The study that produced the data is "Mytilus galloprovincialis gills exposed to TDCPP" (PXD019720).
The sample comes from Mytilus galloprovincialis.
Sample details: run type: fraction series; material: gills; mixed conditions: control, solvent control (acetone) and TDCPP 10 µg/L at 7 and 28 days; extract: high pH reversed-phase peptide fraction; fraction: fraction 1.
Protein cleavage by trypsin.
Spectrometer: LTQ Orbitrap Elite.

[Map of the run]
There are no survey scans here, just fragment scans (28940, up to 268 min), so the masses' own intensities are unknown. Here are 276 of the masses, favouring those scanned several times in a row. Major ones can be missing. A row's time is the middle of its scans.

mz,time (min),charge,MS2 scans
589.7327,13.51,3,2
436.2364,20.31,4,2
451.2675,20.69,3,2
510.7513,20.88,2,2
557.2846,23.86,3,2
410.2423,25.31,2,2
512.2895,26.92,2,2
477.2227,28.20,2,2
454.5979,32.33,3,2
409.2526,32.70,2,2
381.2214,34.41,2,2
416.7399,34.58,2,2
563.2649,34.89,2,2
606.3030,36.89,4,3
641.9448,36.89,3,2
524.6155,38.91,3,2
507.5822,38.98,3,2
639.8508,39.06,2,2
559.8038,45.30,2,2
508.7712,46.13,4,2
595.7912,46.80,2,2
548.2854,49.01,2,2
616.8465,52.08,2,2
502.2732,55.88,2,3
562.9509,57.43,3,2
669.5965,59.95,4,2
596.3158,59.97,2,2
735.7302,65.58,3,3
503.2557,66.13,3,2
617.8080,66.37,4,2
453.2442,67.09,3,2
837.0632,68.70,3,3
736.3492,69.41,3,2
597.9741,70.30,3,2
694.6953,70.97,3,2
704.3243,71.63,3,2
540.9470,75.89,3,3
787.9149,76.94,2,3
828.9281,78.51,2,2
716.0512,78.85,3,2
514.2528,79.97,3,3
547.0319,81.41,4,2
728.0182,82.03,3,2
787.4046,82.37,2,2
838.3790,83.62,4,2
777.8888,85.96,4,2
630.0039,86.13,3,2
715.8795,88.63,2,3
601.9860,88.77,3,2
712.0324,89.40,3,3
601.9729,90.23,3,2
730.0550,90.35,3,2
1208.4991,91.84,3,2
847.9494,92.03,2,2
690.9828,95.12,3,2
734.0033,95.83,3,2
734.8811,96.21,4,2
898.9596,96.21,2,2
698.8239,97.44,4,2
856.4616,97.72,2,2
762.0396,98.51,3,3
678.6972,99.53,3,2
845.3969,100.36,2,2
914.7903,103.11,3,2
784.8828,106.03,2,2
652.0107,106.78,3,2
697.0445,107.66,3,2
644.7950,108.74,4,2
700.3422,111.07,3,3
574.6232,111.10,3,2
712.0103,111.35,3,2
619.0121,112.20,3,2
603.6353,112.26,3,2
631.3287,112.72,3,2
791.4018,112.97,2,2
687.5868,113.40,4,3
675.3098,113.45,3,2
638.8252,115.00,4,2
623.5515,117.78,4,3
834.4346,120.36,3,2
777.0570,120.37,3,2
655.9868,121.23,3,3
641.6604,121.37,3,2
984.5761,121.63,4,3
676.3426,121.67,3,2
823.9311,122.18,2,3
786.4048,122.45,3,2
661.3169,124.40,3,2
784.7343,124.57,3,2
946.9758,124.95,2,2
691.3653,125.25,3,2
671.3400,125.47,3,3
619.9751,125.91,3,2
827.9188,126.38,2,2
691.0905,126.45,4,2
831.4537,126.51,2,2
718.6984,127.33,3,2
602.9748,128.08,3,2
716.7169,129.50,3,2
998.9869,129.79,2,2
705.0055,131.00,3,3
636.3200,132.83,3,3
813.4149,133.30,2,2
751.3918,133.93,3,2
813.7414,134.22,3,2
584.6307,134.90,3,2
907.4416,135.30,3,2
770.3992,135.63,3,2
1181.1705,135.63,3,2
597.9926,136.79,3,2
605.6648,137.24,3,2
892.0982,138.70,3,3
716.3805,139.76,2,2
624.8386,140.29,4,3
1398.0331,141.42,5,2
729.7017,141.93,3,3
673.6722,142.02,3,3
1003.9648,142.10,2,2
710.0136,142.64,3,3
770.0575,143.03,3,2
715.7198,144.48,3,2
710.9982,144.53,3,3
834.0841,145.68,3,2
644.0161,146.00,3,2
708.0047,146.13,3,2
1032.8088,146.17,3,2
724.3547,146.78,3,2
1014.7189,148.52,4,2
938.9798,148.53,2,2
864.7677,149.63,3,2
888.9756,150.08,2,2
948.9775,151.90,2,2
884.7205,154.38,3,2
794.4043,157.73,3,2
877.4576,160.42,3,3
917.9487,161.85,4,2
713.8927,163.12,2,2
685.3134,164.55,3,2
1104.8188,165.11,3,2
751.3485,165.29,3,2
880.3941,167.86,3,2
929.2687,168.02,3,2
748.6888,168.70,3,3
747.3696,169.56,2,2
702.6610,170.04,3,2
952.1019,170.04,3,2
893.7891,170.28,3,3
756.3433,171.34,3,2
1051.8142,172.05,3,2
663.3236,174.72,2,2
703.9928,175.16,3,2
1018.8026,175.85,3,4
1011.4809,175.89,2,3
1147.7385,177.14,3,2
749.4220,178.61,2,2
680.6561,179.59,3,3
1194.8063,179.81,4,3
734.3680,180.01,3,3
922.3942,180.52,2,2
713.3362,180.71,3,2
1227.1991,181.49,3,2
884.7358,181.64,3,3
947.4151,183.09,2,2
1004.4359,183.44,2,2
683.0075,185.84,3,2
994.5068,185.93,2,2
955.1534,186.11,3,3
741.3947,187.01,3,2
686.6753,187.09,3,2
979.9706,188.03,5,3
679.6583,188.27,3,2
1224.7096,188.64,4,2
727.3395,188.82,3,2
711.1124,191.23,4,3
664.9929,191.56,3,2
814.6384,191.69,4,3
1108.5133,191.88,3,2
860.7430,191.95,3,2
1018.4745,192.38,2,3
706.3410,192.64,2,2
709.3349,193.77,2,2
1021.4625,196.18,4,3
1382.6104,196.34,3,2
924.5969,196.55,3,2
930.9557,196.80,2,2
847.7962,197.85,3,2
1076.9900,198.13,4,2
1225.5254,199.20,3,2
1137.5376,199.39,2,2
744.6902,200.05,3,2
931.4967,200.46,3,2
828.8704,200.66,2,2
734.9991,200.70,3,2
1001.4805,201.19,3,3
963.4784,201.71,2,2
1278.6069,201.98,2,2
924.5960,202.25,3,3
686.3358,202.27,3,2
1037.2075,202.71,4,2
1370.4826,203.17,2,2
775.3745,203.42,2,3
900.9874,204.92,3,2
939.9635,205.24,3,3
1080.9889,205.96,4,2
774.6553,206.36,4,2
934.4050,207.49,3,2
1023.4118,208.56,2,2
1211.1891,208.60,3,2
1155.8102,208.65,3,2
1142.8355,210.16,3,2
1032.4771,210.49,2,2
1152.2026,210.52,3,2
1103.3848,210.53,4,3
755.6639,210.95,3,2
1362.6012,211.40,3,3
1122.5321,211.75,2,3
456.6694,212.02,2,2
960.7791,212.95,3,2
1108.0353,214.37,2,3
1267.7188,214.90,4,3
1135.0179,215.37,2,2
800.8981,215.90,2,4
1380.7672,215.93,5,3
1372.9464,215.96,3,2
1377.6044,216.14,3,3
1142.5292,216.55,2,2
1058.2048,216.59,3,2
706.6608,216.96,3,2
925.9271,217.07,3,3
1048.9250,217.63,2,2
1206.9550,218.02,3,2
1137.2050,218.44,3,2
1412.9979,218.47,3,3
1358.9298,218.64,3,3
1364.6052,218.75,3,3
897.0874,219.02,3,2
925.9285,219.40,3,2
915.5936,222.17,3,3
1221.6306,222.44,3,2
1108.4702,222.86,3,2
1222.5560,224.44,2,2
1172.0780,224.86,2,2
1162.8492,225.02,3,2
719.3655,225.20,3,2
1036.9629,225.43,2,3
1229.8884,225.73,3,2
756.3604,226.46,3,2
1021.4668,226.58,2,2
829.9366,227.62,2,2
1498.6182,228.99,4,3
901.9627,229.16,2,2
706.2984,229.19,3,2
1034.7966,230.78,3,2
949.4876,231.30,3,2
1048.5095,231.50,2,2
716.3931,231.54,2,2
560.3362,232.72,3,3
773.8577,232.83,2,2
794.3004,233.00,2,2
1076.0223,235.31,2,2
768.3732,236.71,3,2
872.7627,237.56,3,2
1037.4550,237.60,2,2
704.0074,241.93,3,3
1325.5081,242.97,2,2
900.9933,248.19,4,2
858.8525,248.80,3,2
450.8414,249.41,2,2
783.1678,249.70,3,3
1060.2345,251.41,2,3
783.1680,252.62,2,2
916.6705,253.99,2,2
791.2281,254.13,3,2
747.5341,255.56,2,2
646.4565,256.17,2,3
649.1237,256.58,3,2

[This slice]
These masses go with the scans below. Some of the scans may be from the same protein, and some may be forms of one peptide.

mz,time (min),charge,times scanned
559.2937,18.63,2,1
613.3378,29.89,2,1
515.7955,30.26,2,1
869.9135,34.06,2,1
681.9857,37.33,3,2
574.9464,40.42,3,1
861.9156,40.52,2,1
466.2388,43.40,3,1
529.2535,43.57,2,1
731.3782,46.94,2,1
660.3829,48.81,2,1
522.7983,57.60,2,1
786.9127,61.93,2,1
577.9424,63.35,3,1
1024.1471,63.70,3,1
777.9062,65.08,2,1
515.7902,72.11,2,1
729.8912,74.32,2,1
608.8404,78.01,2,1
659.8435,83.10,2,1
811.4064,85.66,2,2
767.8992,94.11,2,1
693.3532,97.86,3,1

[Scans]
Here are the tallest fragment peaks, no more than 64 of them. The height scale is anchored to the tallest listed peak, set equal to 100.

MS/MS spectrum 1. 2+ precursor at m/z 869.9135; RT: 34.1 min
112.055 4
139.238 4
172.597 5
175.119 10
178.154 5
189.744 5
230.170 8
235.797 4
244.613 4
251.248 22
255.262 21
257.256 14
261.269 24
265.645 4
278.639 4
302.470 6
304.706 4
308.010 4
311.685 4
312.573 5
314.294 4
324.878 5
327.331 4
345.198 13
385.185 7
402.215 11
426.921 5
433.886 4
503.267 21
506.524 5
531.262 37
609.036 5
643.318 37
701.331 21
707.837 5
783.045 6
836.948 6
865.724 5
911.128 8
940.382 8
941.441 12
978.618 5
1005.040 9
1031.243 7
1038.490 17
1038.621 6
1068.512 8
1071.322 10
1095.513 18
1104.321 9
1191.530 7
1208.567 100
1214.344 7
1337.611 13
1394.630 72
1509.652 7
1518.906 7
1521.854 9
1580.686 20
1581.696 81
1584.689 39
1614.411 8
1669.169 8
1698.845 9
Ion assignments:
175.119: y1 +R
643.318: y7
941.441: y10 +P[+15.9949]GQ
1038.490: y11 +P
1095.513: y12 +G
1208.567: y13 +P[+15.9949]
1394.630: y15 +GE
345.198: b1 +[+229.1629]-D
402.215: b2 +G
531.262: b3 +E
701.331: b5 +P[+15.9949]G
1337.611: b12
385.185: y4-NH3
1191.530: y13-NH3
503.267: a3
230.170: cleaved tag
Possible sequences: {"[+229.1629]-DGEP[+15.9949]GPP[+15.9949]GQPGSP[+15.9949]GGR": "70%"}
From: Collagen, type I, alpha (MGAL_10B045976, A0A8B6F890), if the peptide is right

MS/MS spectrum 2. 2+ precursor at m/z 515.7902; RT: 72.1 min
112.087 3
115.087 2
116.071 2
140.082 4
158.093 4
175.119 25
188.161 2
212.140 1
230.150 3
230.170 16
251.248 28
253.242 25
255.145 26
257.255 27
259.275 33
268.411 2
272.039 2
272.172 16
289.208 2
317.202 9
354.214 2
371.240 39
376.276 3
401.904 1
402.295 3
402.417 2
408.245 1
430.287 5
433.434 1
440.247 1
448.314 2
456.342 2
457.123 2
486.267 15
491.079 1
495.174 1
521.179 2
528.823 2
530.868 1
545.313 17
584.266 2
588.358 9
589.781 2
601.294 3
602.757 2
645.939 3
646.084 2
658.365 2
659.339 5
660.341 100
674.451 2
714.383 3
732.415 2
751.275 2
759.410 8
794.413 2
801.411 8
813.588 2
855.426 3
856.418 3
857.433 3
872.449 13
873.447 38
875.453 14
Ion assignments:
175.119: y1 +R
272.172: y2 +P
371.240: y3 +V
486.267: y4 +D
601.294: y5 +D
714.383: y6 +I
317.202: b1 +[+229.1629]-S
430.287: b2 +I
545.313: b3 +D
660.341: b4 +D
759.410: b5 +V
158.093: y1-NH3
255.145: y2-NH3
354.214: y3-NH3
584.266: y5-NH3
289.208: a1
402.295: a2
112.087: immonium R-NH3
230.170: cleaved tag
Possible sequences: {"[+229.1629]-SIDDVPR": "99%"}
From: LTD domain-containing protein (MGAL_10B025541, A0A8B6BU95)

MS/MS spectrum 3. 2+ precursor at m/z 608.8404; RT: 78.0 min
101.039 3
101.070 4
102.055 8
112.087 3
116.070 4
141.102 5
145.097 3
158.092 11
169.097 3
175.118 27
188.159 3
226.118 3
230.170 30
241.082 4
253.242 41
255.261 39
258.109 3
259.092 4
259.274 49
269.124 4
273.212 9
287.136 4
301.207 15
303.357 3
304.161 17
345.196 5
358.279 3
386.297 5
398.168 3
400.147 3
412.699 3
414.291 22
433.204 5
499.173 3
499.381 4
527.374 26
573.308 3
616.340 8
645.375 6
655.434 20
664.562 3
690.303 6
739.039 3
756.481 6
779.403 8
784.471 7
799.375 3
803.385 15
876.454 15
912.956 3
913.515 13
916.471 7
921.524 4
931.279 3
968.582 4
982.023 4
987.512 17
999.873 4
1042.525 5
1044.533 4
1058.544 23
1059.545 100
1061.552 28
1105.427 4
Ion assignments:
175.118: y1 +R
304.161: y2 +E
433.204: y3 +E
690.303: y5 +QE
803.385: y6 +L
916.471: y7 +L
301.207: b1 +[+229.1629]-A
414.291: b2 +L
527.374: b3 +L
655.434: b4 +Q
784.471: b5 +E
913.515: b6 +E
158.092: y1-NH3
287.136: y2-NH3
273.212: a1
386.297: a2
499.381: a3
756.481: a5
101.070: immonium Q
102.055: immonium E
112.087: immonium R-NH3
230.170: cleaved tag
Possible sequences: {"[+229.1629]-ALLQEEER": "99%"}
From: LTD domain-containing protein (MGAL_10B025541, A0A8B6BU95)

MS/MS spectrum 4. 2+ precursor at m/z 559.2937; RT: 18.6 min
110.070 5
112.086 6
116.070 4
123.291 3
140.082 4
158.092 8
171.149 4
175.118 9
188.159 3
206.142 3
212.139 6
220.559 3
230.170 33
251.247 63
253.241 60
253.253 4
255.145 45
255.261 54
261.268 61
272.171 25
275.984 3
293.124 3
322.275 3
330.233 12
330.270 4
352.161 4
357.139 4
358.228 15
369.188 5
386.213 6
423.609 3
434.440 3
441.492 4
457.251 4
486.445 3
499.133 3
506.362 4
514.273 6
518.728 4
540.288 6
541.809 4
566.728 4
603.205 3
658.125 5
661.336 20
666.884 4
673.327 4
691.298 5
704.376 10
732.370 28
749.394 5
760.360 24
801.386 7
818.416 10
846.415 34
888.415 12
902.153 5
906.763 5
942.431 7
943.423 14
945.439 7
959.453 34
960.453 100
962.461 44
Ion assignments:
175.118: y1 +R
272.171: y2 +P
386.213: y3 +N
457.251: y4 +A
673.327: y6 +DT
760.360: y7 +S
358.228: b1 +[+229.1629]-Q
661.336: b4 +SDT
732.370: b5 +A
846.415: b6 +N
158.092: y1-NH3
255.145: y2-NH3
369.188: y3-NH3
540.288: y5-H2O
330.233: a1
704.376: a5
818.416: a6
112.086: immonium R-NH3
230.170: cleaved tag
Possible sequences: {"[+229.1629]-QSDTANPR": "99%"}
From: Centrosome and spindle pole-associated protein 1 (MGAL_10B019542, A0A8B6C2U8)

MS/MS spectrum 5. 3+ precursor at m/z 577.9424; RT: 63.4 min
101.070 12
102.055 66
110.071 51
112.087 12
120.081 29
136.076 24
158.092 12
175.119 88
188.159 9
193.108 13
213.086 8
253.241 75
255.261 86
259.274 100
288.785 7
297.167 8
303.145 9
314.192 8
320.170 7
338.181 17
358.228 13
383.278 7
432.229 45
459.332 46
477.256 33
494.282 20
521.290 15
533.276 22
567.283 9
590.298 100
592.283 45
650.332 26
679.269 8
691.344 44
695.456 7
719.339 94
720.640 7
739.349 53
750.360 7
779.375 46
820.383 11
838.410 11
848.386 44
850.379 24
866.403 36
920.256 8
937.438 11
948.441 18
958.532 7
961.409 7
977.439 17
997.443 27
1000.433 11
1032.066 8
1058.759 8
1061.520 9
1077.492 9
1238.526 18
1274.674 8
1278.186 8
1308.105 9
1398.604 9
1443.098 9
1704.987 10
Ion assignments:
175.119: y1 +R
494.282: y3 +YR
432.229: b2 +[+229.1629]-SD
533.276: b3 +T
590.298: b4 +G
719.339: b5 +E
848.386: b6 +E
1238.526: b9 +QFD
158.092: y1-NH3
314.192: y2-NH3
477.256: y3-NH3
592.283: y4-NH3
739.349: y5-NH3
691.344: a5
820.383: a6
101.070: immonium Q
102.055: immonium E
112.087: immonium R-NH3
120.081: immonium F
136.076: immonium Y
Possible sequences: {"[+229.1629]-SDTGEEQFDYRR": "99%"}
From: VWFA domain-containing protein (MGAL_10B079265, A0A8B6FVB6)
Probable second peptide in the scan: [+229.1629]-QYEESAHMAQEEK[+229.1629]DR/4 at m/z 578.04, with b2 521.290, b3 650.332, b4 779.375, b5 866.403, b6 937.438

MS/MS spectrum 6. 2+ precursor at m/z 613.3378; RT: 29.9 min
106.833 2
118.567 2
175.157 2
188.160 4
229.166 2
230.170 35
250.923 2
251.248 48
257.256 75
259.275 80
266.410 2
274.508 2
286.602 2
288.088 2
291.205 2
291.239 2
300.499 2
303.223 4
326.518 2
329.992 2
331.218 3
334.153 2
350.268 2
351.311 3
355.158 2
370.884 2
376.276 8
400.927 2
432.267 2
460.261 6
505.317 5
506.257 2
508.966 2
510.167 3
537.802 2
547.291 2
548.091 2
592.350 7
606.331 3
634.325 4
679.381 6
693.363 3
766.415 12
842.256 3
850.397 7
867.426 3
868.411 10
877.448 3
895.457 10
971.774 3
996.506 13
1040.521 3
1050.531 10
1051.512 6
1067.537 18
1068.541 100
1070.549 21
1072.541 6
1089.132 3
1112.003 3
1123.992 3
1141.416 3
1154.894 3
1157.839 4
Ion assignments:
376.276: y1 +K[+229.1629]
505.317: y2 +E
592.350: y3 +S
679.381: y4 +S
766.415: y5 +S
895.457: y6 +E
331.218: b1 +[+229.1629]-T
460.261: b2 +E
547.291: b3 +S
634.325: b4 +S
850.397: b6 +SE
877.448: y6-H2O
303.223: a1
432.267: a2
606.331: a4
230.170: cleaved tag
Possible sequences: {"[+229.1629]-TESSSEK[+229.1629]": "90%"}
From: TIR domain-containing protein (MGAL_10B090429, A0A8B6FZ68)

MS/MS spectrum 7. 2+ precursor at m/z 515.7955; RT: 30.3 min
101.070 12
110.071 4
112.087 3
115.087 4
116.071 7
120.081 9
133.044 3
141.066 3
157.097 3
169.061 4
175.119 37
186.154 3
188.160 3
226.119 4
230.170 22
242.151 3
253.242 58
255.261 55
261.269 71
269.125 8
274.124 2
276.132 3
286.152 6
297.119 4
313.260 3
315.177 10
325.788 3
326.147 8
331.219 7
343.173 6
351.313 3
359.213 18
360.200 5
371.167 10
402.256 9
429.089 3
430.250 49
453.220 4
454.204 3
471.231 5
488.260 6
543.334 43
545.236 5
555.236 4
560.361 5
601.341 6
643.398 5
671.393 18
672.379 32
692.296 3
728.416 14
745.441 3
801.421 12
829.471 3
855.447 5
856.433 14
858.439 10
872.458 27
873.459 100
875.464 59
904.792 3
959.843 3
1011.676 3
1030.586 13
Ion assignments:
175.119: y1 +R
360.200: y3 +GQ
488.260: y4 +Q
601.341: y5 +I
672.379: y6 +A
359.213: b1 +[+229.1629]-E
430.250: b2 +A
543.334: b3 +I
671.393: b4 +Q
728.416: b5 +G
286.152: y2-NH3
343.173: y3-NH3
471.231: y4-NH3
331.219: a1
402.256: a2
643.398: a4
1030.586: p
101.070: immonium Q
112.087: immonium R-NH3
230.170: cleaved tag
Possible sequences: {"[+229.1629]-EAIQGQR": "99%"}
From: VWFA domain-containing protein (MGAL_10B079265, A0A8B6FVB6)

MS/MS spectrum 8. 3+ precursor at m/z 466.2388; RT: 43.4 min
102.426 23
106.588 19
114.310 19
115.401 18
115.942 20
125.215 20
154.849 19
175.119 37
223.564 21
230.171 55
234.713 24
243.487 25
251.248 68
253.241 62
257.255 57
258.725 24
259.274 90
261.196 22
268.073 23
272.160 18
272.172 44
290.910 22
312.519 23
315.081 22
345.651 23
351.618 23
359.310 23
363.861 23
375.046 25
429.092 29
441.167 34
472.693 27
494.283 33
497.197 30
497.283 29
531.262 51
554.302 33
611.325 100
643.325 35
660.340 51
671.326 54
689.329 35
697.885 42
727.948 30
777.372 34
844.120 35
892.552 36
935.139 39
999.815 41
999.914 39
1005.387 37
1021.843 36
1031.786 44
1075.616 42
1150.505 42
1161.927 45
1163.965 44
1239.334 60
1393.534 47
Ion assignments:
175.119: y1 +R
272.172: y2 +P
497.283: y5 +PAG
554.302: y6 +G
611.325: y7 +G
531.262: b3 +[+229.1629]-DGE
689.329: b5 +TG
671.326: b5-H2O
230.171: cleaved tag
Possible sequences: {"[+229.1629]-DGETGPGGPAGPR": "99%"}
From: Collagen, type I, alpha (MGAL_10B045976, A0A8B6F890)

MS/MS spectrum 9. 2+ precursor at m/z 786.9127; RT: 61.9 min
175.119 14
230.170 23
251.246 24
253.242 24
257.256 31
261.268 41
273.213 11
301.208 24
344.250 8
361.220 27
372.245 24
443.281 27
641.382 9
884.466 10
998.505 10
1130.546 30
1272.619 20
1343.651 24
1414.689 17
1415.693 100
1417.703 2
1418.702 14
Ion assignments:
175.119: y1 +R
361.220: y3 +VS
1130.546: y10
1272.619: y12 +AA
301.208: b1 +[+229.1629]-A
372.245: b2 +A
443.281: b3 +A
641.382: b5 +PT
884.466: b7 +NE
998.505: b8 +N
273.213: a1
344.250: a2
230.170: cleaved tag
Possible sequences: {"[+229.1629]-AAAPTNENVDVSR": "99%"}
From: Aminoacyl tRNA synthase complex-interacting multifunctional protein 1 (MGAL_10B085889, A0A8B6ECU5)

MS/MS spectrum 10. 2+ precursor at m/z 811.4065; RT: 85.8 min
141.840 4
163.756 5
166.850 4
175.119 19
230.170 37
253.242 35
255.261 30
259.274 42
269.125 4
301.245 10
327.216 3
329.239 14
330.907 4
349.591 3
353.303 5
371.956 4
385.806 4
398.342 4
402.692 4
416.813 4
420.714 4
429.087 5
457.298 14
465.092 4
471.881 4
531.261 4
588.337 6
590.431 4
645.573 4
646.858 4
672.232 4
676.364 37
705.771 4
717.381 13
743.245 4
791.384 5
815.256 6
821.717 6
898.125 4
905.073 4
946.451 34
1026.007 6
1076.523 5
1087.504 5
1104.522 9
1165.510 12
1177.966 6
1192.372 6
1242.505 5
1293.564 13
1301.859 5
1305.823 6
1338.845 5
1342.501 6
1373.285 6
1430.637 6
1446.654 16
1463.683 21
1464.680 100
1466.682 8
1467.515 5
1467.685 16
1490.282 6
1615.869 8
Ion assignments:
175.119: y1 +R
676.364: y6
791.384: y7 +D
1165.510: y10 +MEN
1293.564: y11 +Q
329.239: b1 +[+229.1629]-V
457.298: b2 +Q
588.337: b3 +M
717.381: b4 +E
946.451: b6 +ND
1104.522: b8 +AS
1087.504: b8-NH3
301.245: a1
1076.523: a8
230.170: cleaved tag
Possible sequences: {"[+229.1629]-VQMENDASTIER": "99%"}
From: LTD domain-containing protein (MGAL_10B025541, A0A8B6BU95)

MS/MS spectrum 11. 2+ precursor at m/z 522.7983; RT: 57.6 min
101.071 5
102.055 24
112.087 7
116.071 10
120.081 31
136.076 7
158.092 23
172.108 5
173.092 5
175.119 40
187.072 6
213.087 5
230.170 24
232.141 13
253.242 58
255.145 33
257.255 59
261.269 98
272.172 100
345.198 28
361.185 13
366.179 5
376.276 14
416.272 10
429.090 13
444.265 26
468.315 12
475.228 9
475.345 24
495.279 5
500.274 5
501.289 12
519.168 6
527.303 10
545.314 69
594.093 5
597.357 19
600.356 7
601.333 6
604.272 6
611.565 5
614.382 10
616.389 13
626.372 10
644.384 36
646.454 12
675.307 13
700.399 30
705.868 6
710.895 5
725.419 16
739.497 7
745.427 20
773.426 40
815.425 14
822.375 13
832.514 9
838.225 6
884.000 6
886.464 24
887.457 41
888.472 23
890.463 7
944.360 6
Ion assignments:
175.119: y1 +R
272.172: y2 +P
601.333: y5 +TVE
700.399: y6 +V
345.198: b1 +[+229.1629]-D
444.265: b2 +V
545.314: b3 +T
644.384: b4 +V
773.426: b5 +E
158.092: y1-NH3
255.145: y2-NH3
527.303: b3-H2O
626.372: b4-H2O
416.272: a2
616.389: a4
745.427: a5
102.055: immonium E
112.087: immonium R-NH3
230.170: cleaved tag
Possible sequences: {"[+229.1629]-DVTVEPR": "99%"}
From: Sister chromatid cohesion protein PDS5 (MGAL_10B090215, A0A8B6EIQ8)

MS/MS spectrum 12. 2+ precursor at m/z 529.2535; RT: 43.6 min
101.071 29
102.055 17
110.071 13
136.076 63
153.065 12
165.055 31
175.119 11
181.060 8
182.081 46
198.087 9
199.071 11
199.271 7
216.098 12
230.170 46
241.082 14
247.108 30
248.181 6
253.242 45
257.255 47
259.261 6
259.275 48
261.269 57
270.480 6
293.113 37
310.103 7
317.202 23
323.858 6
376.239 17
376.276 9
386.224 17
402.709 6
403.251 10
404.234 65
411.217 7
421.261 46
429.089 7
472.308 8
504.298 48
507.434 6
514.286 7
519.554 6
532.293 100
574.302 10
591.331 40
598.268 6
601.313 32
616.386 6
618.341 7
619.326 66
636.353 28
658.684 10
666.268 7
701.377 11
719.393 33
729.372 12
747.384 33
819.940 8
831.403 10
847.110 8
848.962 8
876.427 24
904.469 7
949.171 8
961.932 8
Ion assignments:
182.081: y1 +Y
317.202: b1 +[+229.1629]-S
404.234: b2 +S
532.293: b3 +Q
619.326: b4 +S
747.384: b5 +Q
876.427: b6 +E
293.113: y2-H2O
386.224: b2-H2O
514.286: b3-H2O
601.313: b4-H2O
729.372: b5-H2O
376.239: a2
504.298: a3
591.331: a4
719.393: a5
198.087: int SQ-H2O
216.098: int SQ
101.071: immonium Q
102.055: immonium E
136.076: immonium Y
230.170: cleaved tag
Possible sequences: {"[+229.1629]-SSQSQEY": "95%"}
From: Histone H2A (MGAL_10B025022, A0A8B6GK42)

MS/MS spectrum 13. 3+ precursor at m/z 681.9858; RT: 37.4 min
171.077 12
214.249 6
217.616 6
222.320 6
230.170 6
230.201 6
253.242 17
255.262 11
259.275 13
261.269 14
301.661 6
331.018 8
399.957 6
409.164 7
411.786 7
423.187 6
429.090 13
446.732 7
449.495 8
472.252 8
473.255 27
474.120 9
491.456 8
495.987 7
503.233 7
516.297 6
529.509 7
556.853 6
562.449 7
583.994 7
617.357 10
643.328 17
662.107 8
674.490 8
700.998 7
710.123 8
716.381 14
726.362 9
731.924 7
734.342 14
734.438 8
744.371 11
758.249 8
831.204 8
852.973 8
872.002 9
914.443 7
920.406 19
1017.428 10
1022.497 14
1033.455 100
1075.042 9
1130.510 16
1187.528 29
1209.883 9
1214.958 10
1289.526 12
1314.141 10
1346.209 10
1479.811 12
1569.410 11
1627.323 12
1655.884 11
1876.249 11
Ion assignments:
734.342: y7
920.406: y9 +GE
1033.455: y10 +P[+15.9949]
1130.510: y11 +P
1187.528: y12 +G
473.255: b3 +[+229.1629]-AGD
643.328: b5 +P[+15.9949]G
744.371: b6 +T
914.443: b8 +P[+15.9949]G
423.187: y8-H2O++
726.362: b6-H2O
716.381: a6
230.170: cleaved tag
Possible sequences: {"[+229.1629]-AGDP[+15.9949]GTP[+15.9949]GPP[+15.9949]GESGTQGER": "40%"}
From: Collagen, type I, alpha (MGAL_10B045976, A0A8B6F890), if the peptide is right

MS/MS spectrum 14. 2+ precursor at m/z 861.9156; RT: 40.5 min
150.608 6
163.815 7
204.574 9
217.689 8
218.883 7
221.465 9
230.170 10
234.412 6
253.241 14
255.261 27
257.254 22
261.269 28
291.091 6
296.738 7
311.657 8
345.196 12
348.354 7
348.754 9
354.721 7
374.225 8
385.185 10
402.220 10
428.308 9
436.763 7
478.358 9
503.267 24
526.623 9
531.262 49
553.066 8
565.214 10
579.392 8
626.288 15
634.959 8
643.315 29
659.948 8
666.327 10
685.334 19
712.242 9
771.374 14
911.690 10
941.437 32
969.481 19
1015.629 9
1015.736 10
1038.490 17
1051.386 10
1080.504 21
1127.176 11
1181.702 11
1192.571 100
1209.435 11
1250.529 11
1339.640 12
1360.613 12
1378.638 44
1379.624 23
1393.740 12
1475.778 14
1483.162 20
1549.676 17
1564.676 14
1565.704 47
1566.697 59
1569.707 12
Ion assignments:
643.315: y7
771.374: y8 +Q
941.437: y10 +P[+15.9949]G
1038.490: y11 +P
1192.571: y13 +PG
1378.638: y15 +GE
345.196: b1 +[+229.1629]-D
402.220: b2 +G
531.262: b3 +E
685.334: b5 +PG
1080.504: b9
385.185: y4-NH3
626.288: y7-NH3
1360.613: y15-H2O
374.225: a2
503.267: a3
230.170: cleaved tag
Possible sequences: {"[+229.1629]-DGEPGPP[+15.9949]GQPGSP[+15.9949]GGR": "35%", "[+229.1629]-DGEPGPP[+15.9949]GQP[+15.9949]GSPGGR": "5%"}
The peaks do not settle the modification site.
From: Collagen, type I, alpha (MGAL_10B045976, A0A8B6F890), if the peptide is right

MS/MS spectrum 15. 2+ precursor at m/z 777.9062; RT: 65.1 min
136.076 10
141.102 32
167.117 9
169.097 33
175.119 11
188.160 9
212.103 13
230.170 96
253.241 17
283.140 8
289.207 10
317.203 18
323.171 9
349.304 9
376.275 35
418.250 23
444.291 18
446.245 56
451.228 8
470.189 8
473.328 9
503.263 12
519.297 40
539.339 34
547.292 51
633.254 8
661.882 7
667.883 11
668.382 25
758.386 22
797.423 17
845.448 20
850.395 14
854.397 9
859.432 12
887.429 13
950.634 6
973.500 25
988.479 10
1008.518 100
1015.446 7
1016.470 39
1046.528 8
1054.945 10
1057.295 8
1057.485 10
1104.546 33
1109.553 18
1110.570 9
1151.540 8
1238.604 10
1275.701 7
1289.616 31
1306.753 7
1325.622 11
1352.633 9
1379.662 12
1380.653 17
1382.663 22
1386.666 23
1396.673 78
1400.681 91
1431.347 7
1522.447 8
Ion assignments:
376.275: y1 +K[+229.1629]
539.339: y2 +Y
668.382: y3 +E
797.423: y4 +E
1008.518: y6 +PN
1238.604: y8 +ET
317.203: b1 +[+229.1629]-S
446.245: b2 +E
547.292: b3 +T
758.386: b5 +PN
887.429: b6 +E
1016.470: b7 +E
289.207: a1
418.250: a2
519.297: a3
859.432: a6
988.479: a7
470.189: int PNEE
633.254: int PNEEY
136.076: immonium Y
230.170: cleaved tag
Possible sequences: {"[+229.1629]-SETPNEEYK[+229.1629]": "99%"}
From: Uncharacterized protein (MGAL_10B077303, A0A8B6DMT7)

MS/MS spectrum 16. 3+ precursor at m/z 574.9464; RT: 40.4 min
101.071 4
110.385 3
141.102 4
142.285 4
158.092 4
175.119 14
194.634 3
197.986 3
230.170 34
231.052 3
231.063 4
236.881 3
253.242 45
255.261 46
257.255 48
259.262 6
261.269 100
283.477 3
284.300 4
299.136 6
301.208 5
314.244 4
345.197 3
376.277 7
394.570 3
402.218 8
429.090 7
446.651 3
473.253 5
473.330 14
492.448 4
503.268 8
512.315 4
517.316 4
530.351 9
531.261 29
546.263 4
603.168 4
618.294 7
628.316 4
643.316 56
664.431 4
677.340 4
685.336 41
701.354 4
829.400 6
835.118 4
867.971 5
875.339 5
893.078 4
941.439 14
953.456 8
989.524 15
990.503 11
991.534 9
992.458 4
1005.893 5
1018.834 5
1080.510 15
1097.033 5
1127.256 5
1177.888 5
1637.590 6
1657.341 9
Ion assignments:
175.119: y1 +R
546.263: y6
643.316: y7 +P
941.439: y10 +P[+15.9949]GQ
345.197: b1 +[+229.1629]-D
402.218: b2 +G
531.261: b3 +E
628.316: b4 +P
685.336: b5 +G
1080.510: b9
158.092: y1-NH3
503.268: a3
299.136: int P[+15.9949]GQ
101.071: immonium Q
230.170: cleaved tag
Possible sequences: {"[+229.1629]-DGEPGPP[+15.9949]GQPGSP[+15.9949]GGR": "55%", "[+229.1629]-DGEPGPP[+15.9949]GQP[+15.9949]GSPGGR": "20%"}
The peaks do not settle the modification site.
From: Collagen, type I, alpha (MGAL_10B045976, A0A8B6F890), if the peptide is right

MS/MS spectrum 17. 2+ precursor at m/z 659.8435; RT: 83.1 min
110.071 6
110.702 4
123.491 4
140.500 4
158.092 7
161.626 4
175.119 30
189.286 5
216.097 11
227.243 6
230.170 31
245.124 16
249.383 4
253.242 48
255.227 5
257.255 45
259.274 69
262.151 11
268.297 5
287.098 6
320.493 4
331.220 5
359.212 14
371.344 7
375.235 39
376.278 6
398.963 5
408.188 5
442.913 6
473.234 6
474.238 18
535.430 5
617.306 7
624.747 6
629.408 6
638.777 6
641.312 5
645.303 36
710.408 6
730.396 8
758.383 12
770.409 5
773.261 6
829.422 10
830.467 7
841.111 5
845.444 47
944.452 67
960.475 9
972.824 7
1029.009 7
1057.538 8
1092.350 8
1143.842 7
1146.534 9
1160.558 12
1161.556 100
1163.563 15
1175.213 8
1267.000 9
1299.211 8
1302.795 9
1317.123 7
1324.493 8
Ion assignments:
175.119: y1 +R
262.151: y2 +S
375.235: y3 +I
845.444: y8
960.475: y9 +D
359.212: b1 +[+229.1629]-E
474.238: b2 +D
645.303: b4 +GN
758.383: b5 +L
829.422: b6 +A
944.452: b7 +D
1057.538: b8 +I
158.092: y1-NH3
245.124: y2-NH3
473.234: y4-NH3
770.409: y7-H2O
331.220: a1
617.306: a4
730.396: a5
287.098: int DGN
230.170: cleaved tag
Possible sequences: {"[+229.1629]-EDGNLADISR": "99%"}
From: Cytochrome P450, family 20, subfamily A (MGAL_10B066262, A0A8B6EUB2)

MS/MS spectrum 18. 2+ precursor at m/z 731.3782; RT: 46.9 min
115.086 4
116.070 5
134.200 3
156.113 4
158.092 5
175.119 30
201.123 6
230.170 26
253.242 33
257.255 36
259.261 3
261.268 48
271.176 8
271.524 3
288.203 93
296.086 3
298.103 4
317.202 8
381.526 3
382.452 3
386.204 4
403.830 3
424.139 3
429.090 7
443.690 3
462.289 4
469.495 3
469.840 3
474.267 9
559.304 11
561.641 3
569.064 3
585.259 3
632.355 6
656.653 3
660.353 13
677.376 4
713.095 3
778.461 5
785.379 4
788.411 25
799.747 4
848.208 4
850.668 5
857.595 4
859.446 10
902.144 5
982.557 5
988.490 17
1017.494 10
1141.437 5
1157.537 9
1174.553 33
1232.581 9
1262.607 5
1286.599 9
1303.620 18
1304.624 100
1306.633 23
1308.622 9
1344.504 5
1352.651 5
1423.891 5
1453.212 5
Ion assignments:
175.119: y1 +R
288.203: y2 +L
474.267: y4 +AD
1017.494: y9
317.202: b1 +[+229.1629]-S
559.304: b3 +QN
660.353: b4 +T
788.411: b5 +Q
859.446: b6 +A
988.490: b7 +E
1174.553: b9 +AD
158.092: y1-NH3
271.176: y2-NH3
386.204: y3-NH3
785.379: y7-NH3
1157.537: b9-NH3
632.355: a4
230.170: cleaved tag
Possible sequences: {"[+229.1629]-SQNTQAEADLR": "99%"}
From: Endophilin-B (MGAL_10B062503, A0A8B6EMN7)

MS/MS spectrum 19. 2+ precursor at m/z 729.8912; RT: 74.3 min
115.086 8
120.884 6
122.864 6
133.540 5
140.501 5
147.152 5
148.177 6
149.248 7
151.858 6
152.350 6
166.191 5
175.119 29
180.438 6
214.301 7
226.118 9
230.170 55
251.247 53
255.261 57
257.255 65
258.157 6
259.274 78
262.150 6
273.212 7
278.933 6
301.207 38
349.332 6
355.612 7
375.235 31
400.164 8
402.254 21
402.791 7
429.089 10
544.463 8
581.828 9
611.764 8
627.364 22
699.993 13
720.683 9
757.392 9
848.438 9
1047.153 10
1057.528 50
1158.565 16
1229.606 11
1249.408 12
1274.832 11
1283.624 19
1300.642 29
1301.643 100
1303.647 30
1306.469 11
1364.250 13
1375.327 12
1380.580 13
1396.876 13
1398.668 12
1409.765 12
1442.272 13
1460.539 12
Ion assignments:
175.119: y1 +R
262.150: y2 +S
375.235: y3 +L
1057.528: y9
1158.565: y10 +T
301.207: b1 +[+229.1629]-A
402.254: b2 +T
627.364: b4 +PQ
273.212: a1
230.170: cleaved tag
Possible sequences: {"[+229.1629]-ATPQVNEDLSR": "85%"}
From: Collagen, type I, alpha (MGAL_10B045976, A0A8B6F890)

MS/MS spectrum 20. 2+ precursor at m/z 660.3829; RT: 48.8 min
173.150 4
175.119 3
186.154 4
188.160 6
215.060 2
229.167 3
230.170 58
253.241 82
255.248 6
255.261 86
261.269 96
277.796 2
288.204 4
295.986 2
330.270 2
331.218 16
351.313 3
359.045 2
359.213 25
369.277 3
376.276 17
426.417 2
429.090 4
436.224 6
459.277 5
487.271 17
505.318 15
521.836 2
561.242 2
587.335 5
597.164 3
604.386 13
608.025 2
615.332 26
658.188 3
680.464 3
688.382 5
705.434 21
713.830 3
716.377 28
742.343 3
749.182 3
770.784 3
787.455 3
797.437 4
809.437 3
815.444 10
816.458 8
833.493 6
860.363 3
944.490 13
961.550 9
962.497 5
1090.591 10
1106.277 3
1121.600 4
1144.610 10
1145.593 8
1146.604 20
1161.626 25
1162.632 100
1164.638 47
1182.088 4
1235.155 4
Ion assignments:
376.276: y1 +K[+229.1629]
505.318: y2 +E
604.386: y3 +V
705.434: y4 +T
833.493: y5 +Q
961.550: y6 +Q
359.213: b1 +[+229.1629]-E
487.271: b2 +Q
615.332: b3 +Q
716.377: b4 +T
815.444: b5 +V
944.490: b6 +E
797.437: b5-H2O
331.218: a1
459.277: a2
587.335: a3
688.382: a4
787.455: a5
230.170: cleaved tag
Possible sequences: {"[+229.1629]-EQQTVEK[+229.1629]": "99%"}
From: VWFA domain-containing protein (MGAL_10B079265, A0A8B6FVB6)

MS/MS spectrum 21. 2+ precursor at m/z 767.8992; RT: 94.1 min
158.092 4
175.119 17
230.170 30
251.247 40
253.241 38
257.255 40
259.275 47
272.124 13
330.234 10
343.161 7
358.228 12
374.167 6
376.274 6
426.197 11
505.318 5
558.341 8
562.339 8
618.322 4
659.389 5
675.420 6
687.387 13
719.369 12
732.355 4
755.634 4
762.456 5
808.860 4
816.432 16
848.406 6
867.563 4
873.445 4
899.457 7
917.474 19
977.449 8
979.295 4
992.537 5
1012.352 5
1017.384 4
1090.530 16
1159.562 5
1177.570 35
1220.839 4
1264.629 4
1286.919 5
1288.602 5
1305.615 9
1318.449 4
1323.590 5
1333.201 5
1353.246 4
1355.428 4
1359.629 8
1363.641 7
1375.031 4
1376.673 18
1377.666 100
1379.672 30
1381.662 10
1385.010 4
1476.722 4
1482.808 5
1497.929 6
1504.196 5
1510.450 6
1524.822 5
Ion assignments:
175.119: y1 +R
618.322: y5
719.369: y6 +T
848.406: y7 +E
977.449: y8 +E
1090.530: y9 +L
1177.570: y10 +S
358.228: b1 +[+229.1629]-Q
558.341: b3 +SL
687.387: b4 +E
816.432: b5 +E
917.474: b6 +T
158.092: y1-NH3
374.167: y3-NH3
1159.562: y10-H2O
899.457: b6-H2O
330.234: a1
659.389: a4
230.170: cleaved tag
Possible sequences: {"[+229.1629]-QSLEETLNSER": "99%"}
From: LTD domain-containing protein (MGAL_10B025541, A0A8B6BU95)

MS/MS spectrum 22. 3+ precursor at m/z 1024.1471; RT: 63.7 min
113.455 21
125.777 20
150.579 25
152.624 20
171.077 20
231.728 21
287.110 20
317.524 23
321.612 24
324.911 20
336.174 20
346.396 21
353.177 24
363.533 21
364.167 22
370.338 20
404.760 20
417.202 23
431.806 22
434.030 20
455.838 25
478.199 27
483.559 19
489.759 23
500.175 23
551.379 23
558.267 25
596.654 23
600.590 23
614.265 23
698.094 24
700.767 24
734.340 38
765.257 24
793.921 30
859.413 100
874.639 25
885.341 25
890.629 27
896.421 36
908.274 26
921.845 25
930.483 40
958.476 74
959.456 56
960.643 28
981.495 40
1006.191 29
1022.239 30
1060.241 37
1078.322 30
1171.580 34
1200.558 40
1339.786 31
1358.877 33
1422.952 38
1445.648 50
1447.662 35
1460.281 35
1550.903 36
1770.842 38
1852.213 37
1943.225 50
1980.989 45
Ion assignments:
734.340: y8
959.456: y11 +GPA
1200.558: y14 +GPS
1445.648: y17 +GST
859.413: b7
958.476: b8 +V
930.483: a8
Possible sequences: {"[+229.1629]-GQNGESGVP[+15.9949]GAP[+15.9949]GQQGSTGPSGPAGATGESGR": "35%"}
From: Collagen, type I, alpha (MGAL_10B045976, A0A8B6F890), if the peptide is right

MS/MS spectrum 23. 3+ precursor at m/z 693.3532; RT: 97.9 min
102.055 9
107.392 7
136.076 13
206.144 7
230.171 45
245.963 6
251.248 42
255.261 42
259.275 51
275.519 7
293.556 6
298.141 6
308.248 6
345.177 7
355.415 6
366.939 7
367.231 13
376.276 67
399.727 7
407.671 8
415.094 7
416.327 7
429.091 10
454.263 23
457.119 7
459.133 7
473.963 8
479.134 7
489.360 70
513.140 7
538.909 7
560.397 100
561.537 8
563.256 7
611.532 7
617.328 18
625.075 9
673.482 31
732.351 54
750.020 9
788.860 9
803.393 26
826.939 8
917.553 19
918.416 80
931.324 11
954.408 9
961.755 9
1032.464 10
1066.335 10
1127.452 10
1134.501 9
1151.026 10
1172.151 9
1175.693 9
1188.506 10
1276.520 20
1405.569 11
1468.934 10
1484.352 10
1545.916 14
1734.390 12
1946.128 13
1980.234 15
Ion assignments:
376.276: y1 +K[+229.1629]
489.360: y2 +L
560.397: y3 +A
673.482: y4 +L
917.553: y6 +DE
367.231: b1 +[+229.1629]-H
454.263: b2 +S
617.328: b3 +Y
732.351: b4 +D
803.393: b5 +A
918.416: b6 +D
1032.464: b7 +N
1276.520: b9 +ED
1405.569: b10 +E
102.055: immonium E
136.076: immonium Y
230.171: cleaved tag
Possible sequences: {"[+229.1629]-HSYDADNEDELALK[+229.1629]": "99%"}
From: CD2-associated protein (MGAL_10B038429, A0A8B6DVJ3)

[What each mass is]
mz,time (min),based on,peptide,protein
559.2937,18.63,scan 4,[+229.1629]-QSDTANPR,Centrosome and spindle pole-associated protein 1 (A0A8B6C2U8)
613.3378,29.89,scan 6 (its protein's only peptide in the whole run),[+229.1629]-TESSSEK[+229.1629],TIR domain-containing protein (A0A8B6FZ68) (rests on one peptide)
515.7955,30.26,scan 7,[+229.1629]-EAIQGQR,VWFA domain-containing protein (A0A8B6FVB6)
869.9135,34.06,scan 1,[+229.1629]-DGEP[+15.9949]GPP[+15.9949]GQPGSP[+15.9949]GGR (uncertain),"Collagen, type I, alpha (A0A8B6F890), if the peptide is right"
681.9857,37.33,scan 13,[+229.1629]-AGDP[+15.9949]GTP[+15.9949]GPP[+15.9949]GESGTQGER (only a guess),"Collagen, type I, alpha (A0A8B6F890), if the peptide is right"
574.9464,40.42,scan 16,[+229.1629]-DGEPGPP[+15.9949]GQPGSP[+15.9949]GGR (uncertain),"Collagen, type I, alpha (A0A8B6F890), if the peptide is right"
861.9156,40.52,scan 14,[+229.1629]-DGEPGPP[+15.9949]GQPGSP[+15.9949]GGR (only a guess),"Collagen, type I, alpha (A0A8B6F890), if the peptide is right"
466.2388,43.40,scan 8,[+229.1629]-DGETGPGGPAGPR,"Collagen, type I, alpha (A0A8B6F890)"
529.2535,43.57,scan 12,[+229.1629]-SSQSQEY,Histone H2A (A0A8B6GK42)
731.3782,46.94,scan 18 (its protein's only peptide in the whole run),[+229.1629]-SQNTQAEADLR,Endophilin-B (A0A8B6EMN7) (rests on one peptide)
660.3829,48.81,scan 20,[+229.1629]-EQQTVEK[+229.1629],VWFA domain-containing protein (A0A8B6FVB6)
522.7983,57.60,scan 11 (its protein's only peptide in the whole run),[+229.1629]-DVTVEPR,Sister chromatid cohesion protein PDS5 (A0A8B6EIQ8) (rests on one peptide)
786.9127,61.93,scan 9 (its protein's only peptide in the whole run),[+229.1629]-AAAPTNENVDVSR,Aminoacyl tRNA synthase complex-interacting multifunctional protein 1 (A0A8B6ECU5) (rests on one peptide)
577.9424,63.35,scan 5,[+229.1629]-SDTGEEQFDYRR,VWFA domain-containing protein (A0A8B6FVB6)
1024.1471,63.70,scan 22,[+229.1629]-GQNGESGVP[+15.9949]GAP[+15.9949]GQQGSTGPSGPAGATGESGR (only a guess),"Collagen, type I, alpha (A0A8B6F890), if the peptide is right"
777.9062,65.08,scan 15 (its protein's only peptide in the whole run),[+229.1629]-SETPNEEYK[+229.1629],Uncharacterized protein (A0A8B6DMT7) (rests on one peptide)
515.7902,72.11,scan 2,[+229.1629]-SIDDVPR,LTD domain-containing protein (A0A8B6BU95)
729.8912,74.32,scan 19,[+229.1629]-ATPQVNEDLSR,"Collagen, type I, alpha (A0A8B6F890)"
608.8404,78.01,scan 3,[+229.1629]-ALLQEEER,LTD domain-containing protein (A0A8B6BU95)
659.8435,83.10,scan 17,[+229.1629]-EDGNLADISR,"Cytochrome P450, family 20, subfamily A (A0A8B6EUB2)"
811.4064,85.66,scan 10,[+229.1629]-VQMENDASTIER,LTD domain-containing protein (A0A8B6BU95)
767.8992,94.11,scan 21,[+229.1629]-QSLEETLNSER,LTD domain-containing protein (A0A8B6BU95)
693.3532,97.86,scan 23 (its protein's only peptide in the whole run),[+229.1629]-HSYDADNEDELALK[+229.1629],CD2-associated protein (A0A8B6DVJ3) (rests on one peptide)

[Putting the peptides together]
- Scans 2, 3, 10 and 21: 4 peptides of LTD domain-containing protein (MGAL_10B025541, A0A8B6BU95). These scans cover residues 150-156, 273-284, 318-328 and 375-382 of its 881 residues.
- Scans 5, 7 and 20: 3 peptides of VWFA domain-containing protein (MGAL_10B079265, A0A8B6FVB6). These scans cover residues 741-752, 932-938 and 980-986 of its 1072 residues.
- Scans 8 and 19: 2 peptides of Collagen, type I, alpha (MGAL_10B045976, A0A8B6F890). These scans cover residues 6-18 and 636-646 of its 856 residues. Scans 1, 13, 14, 16 and 22 may belong here too.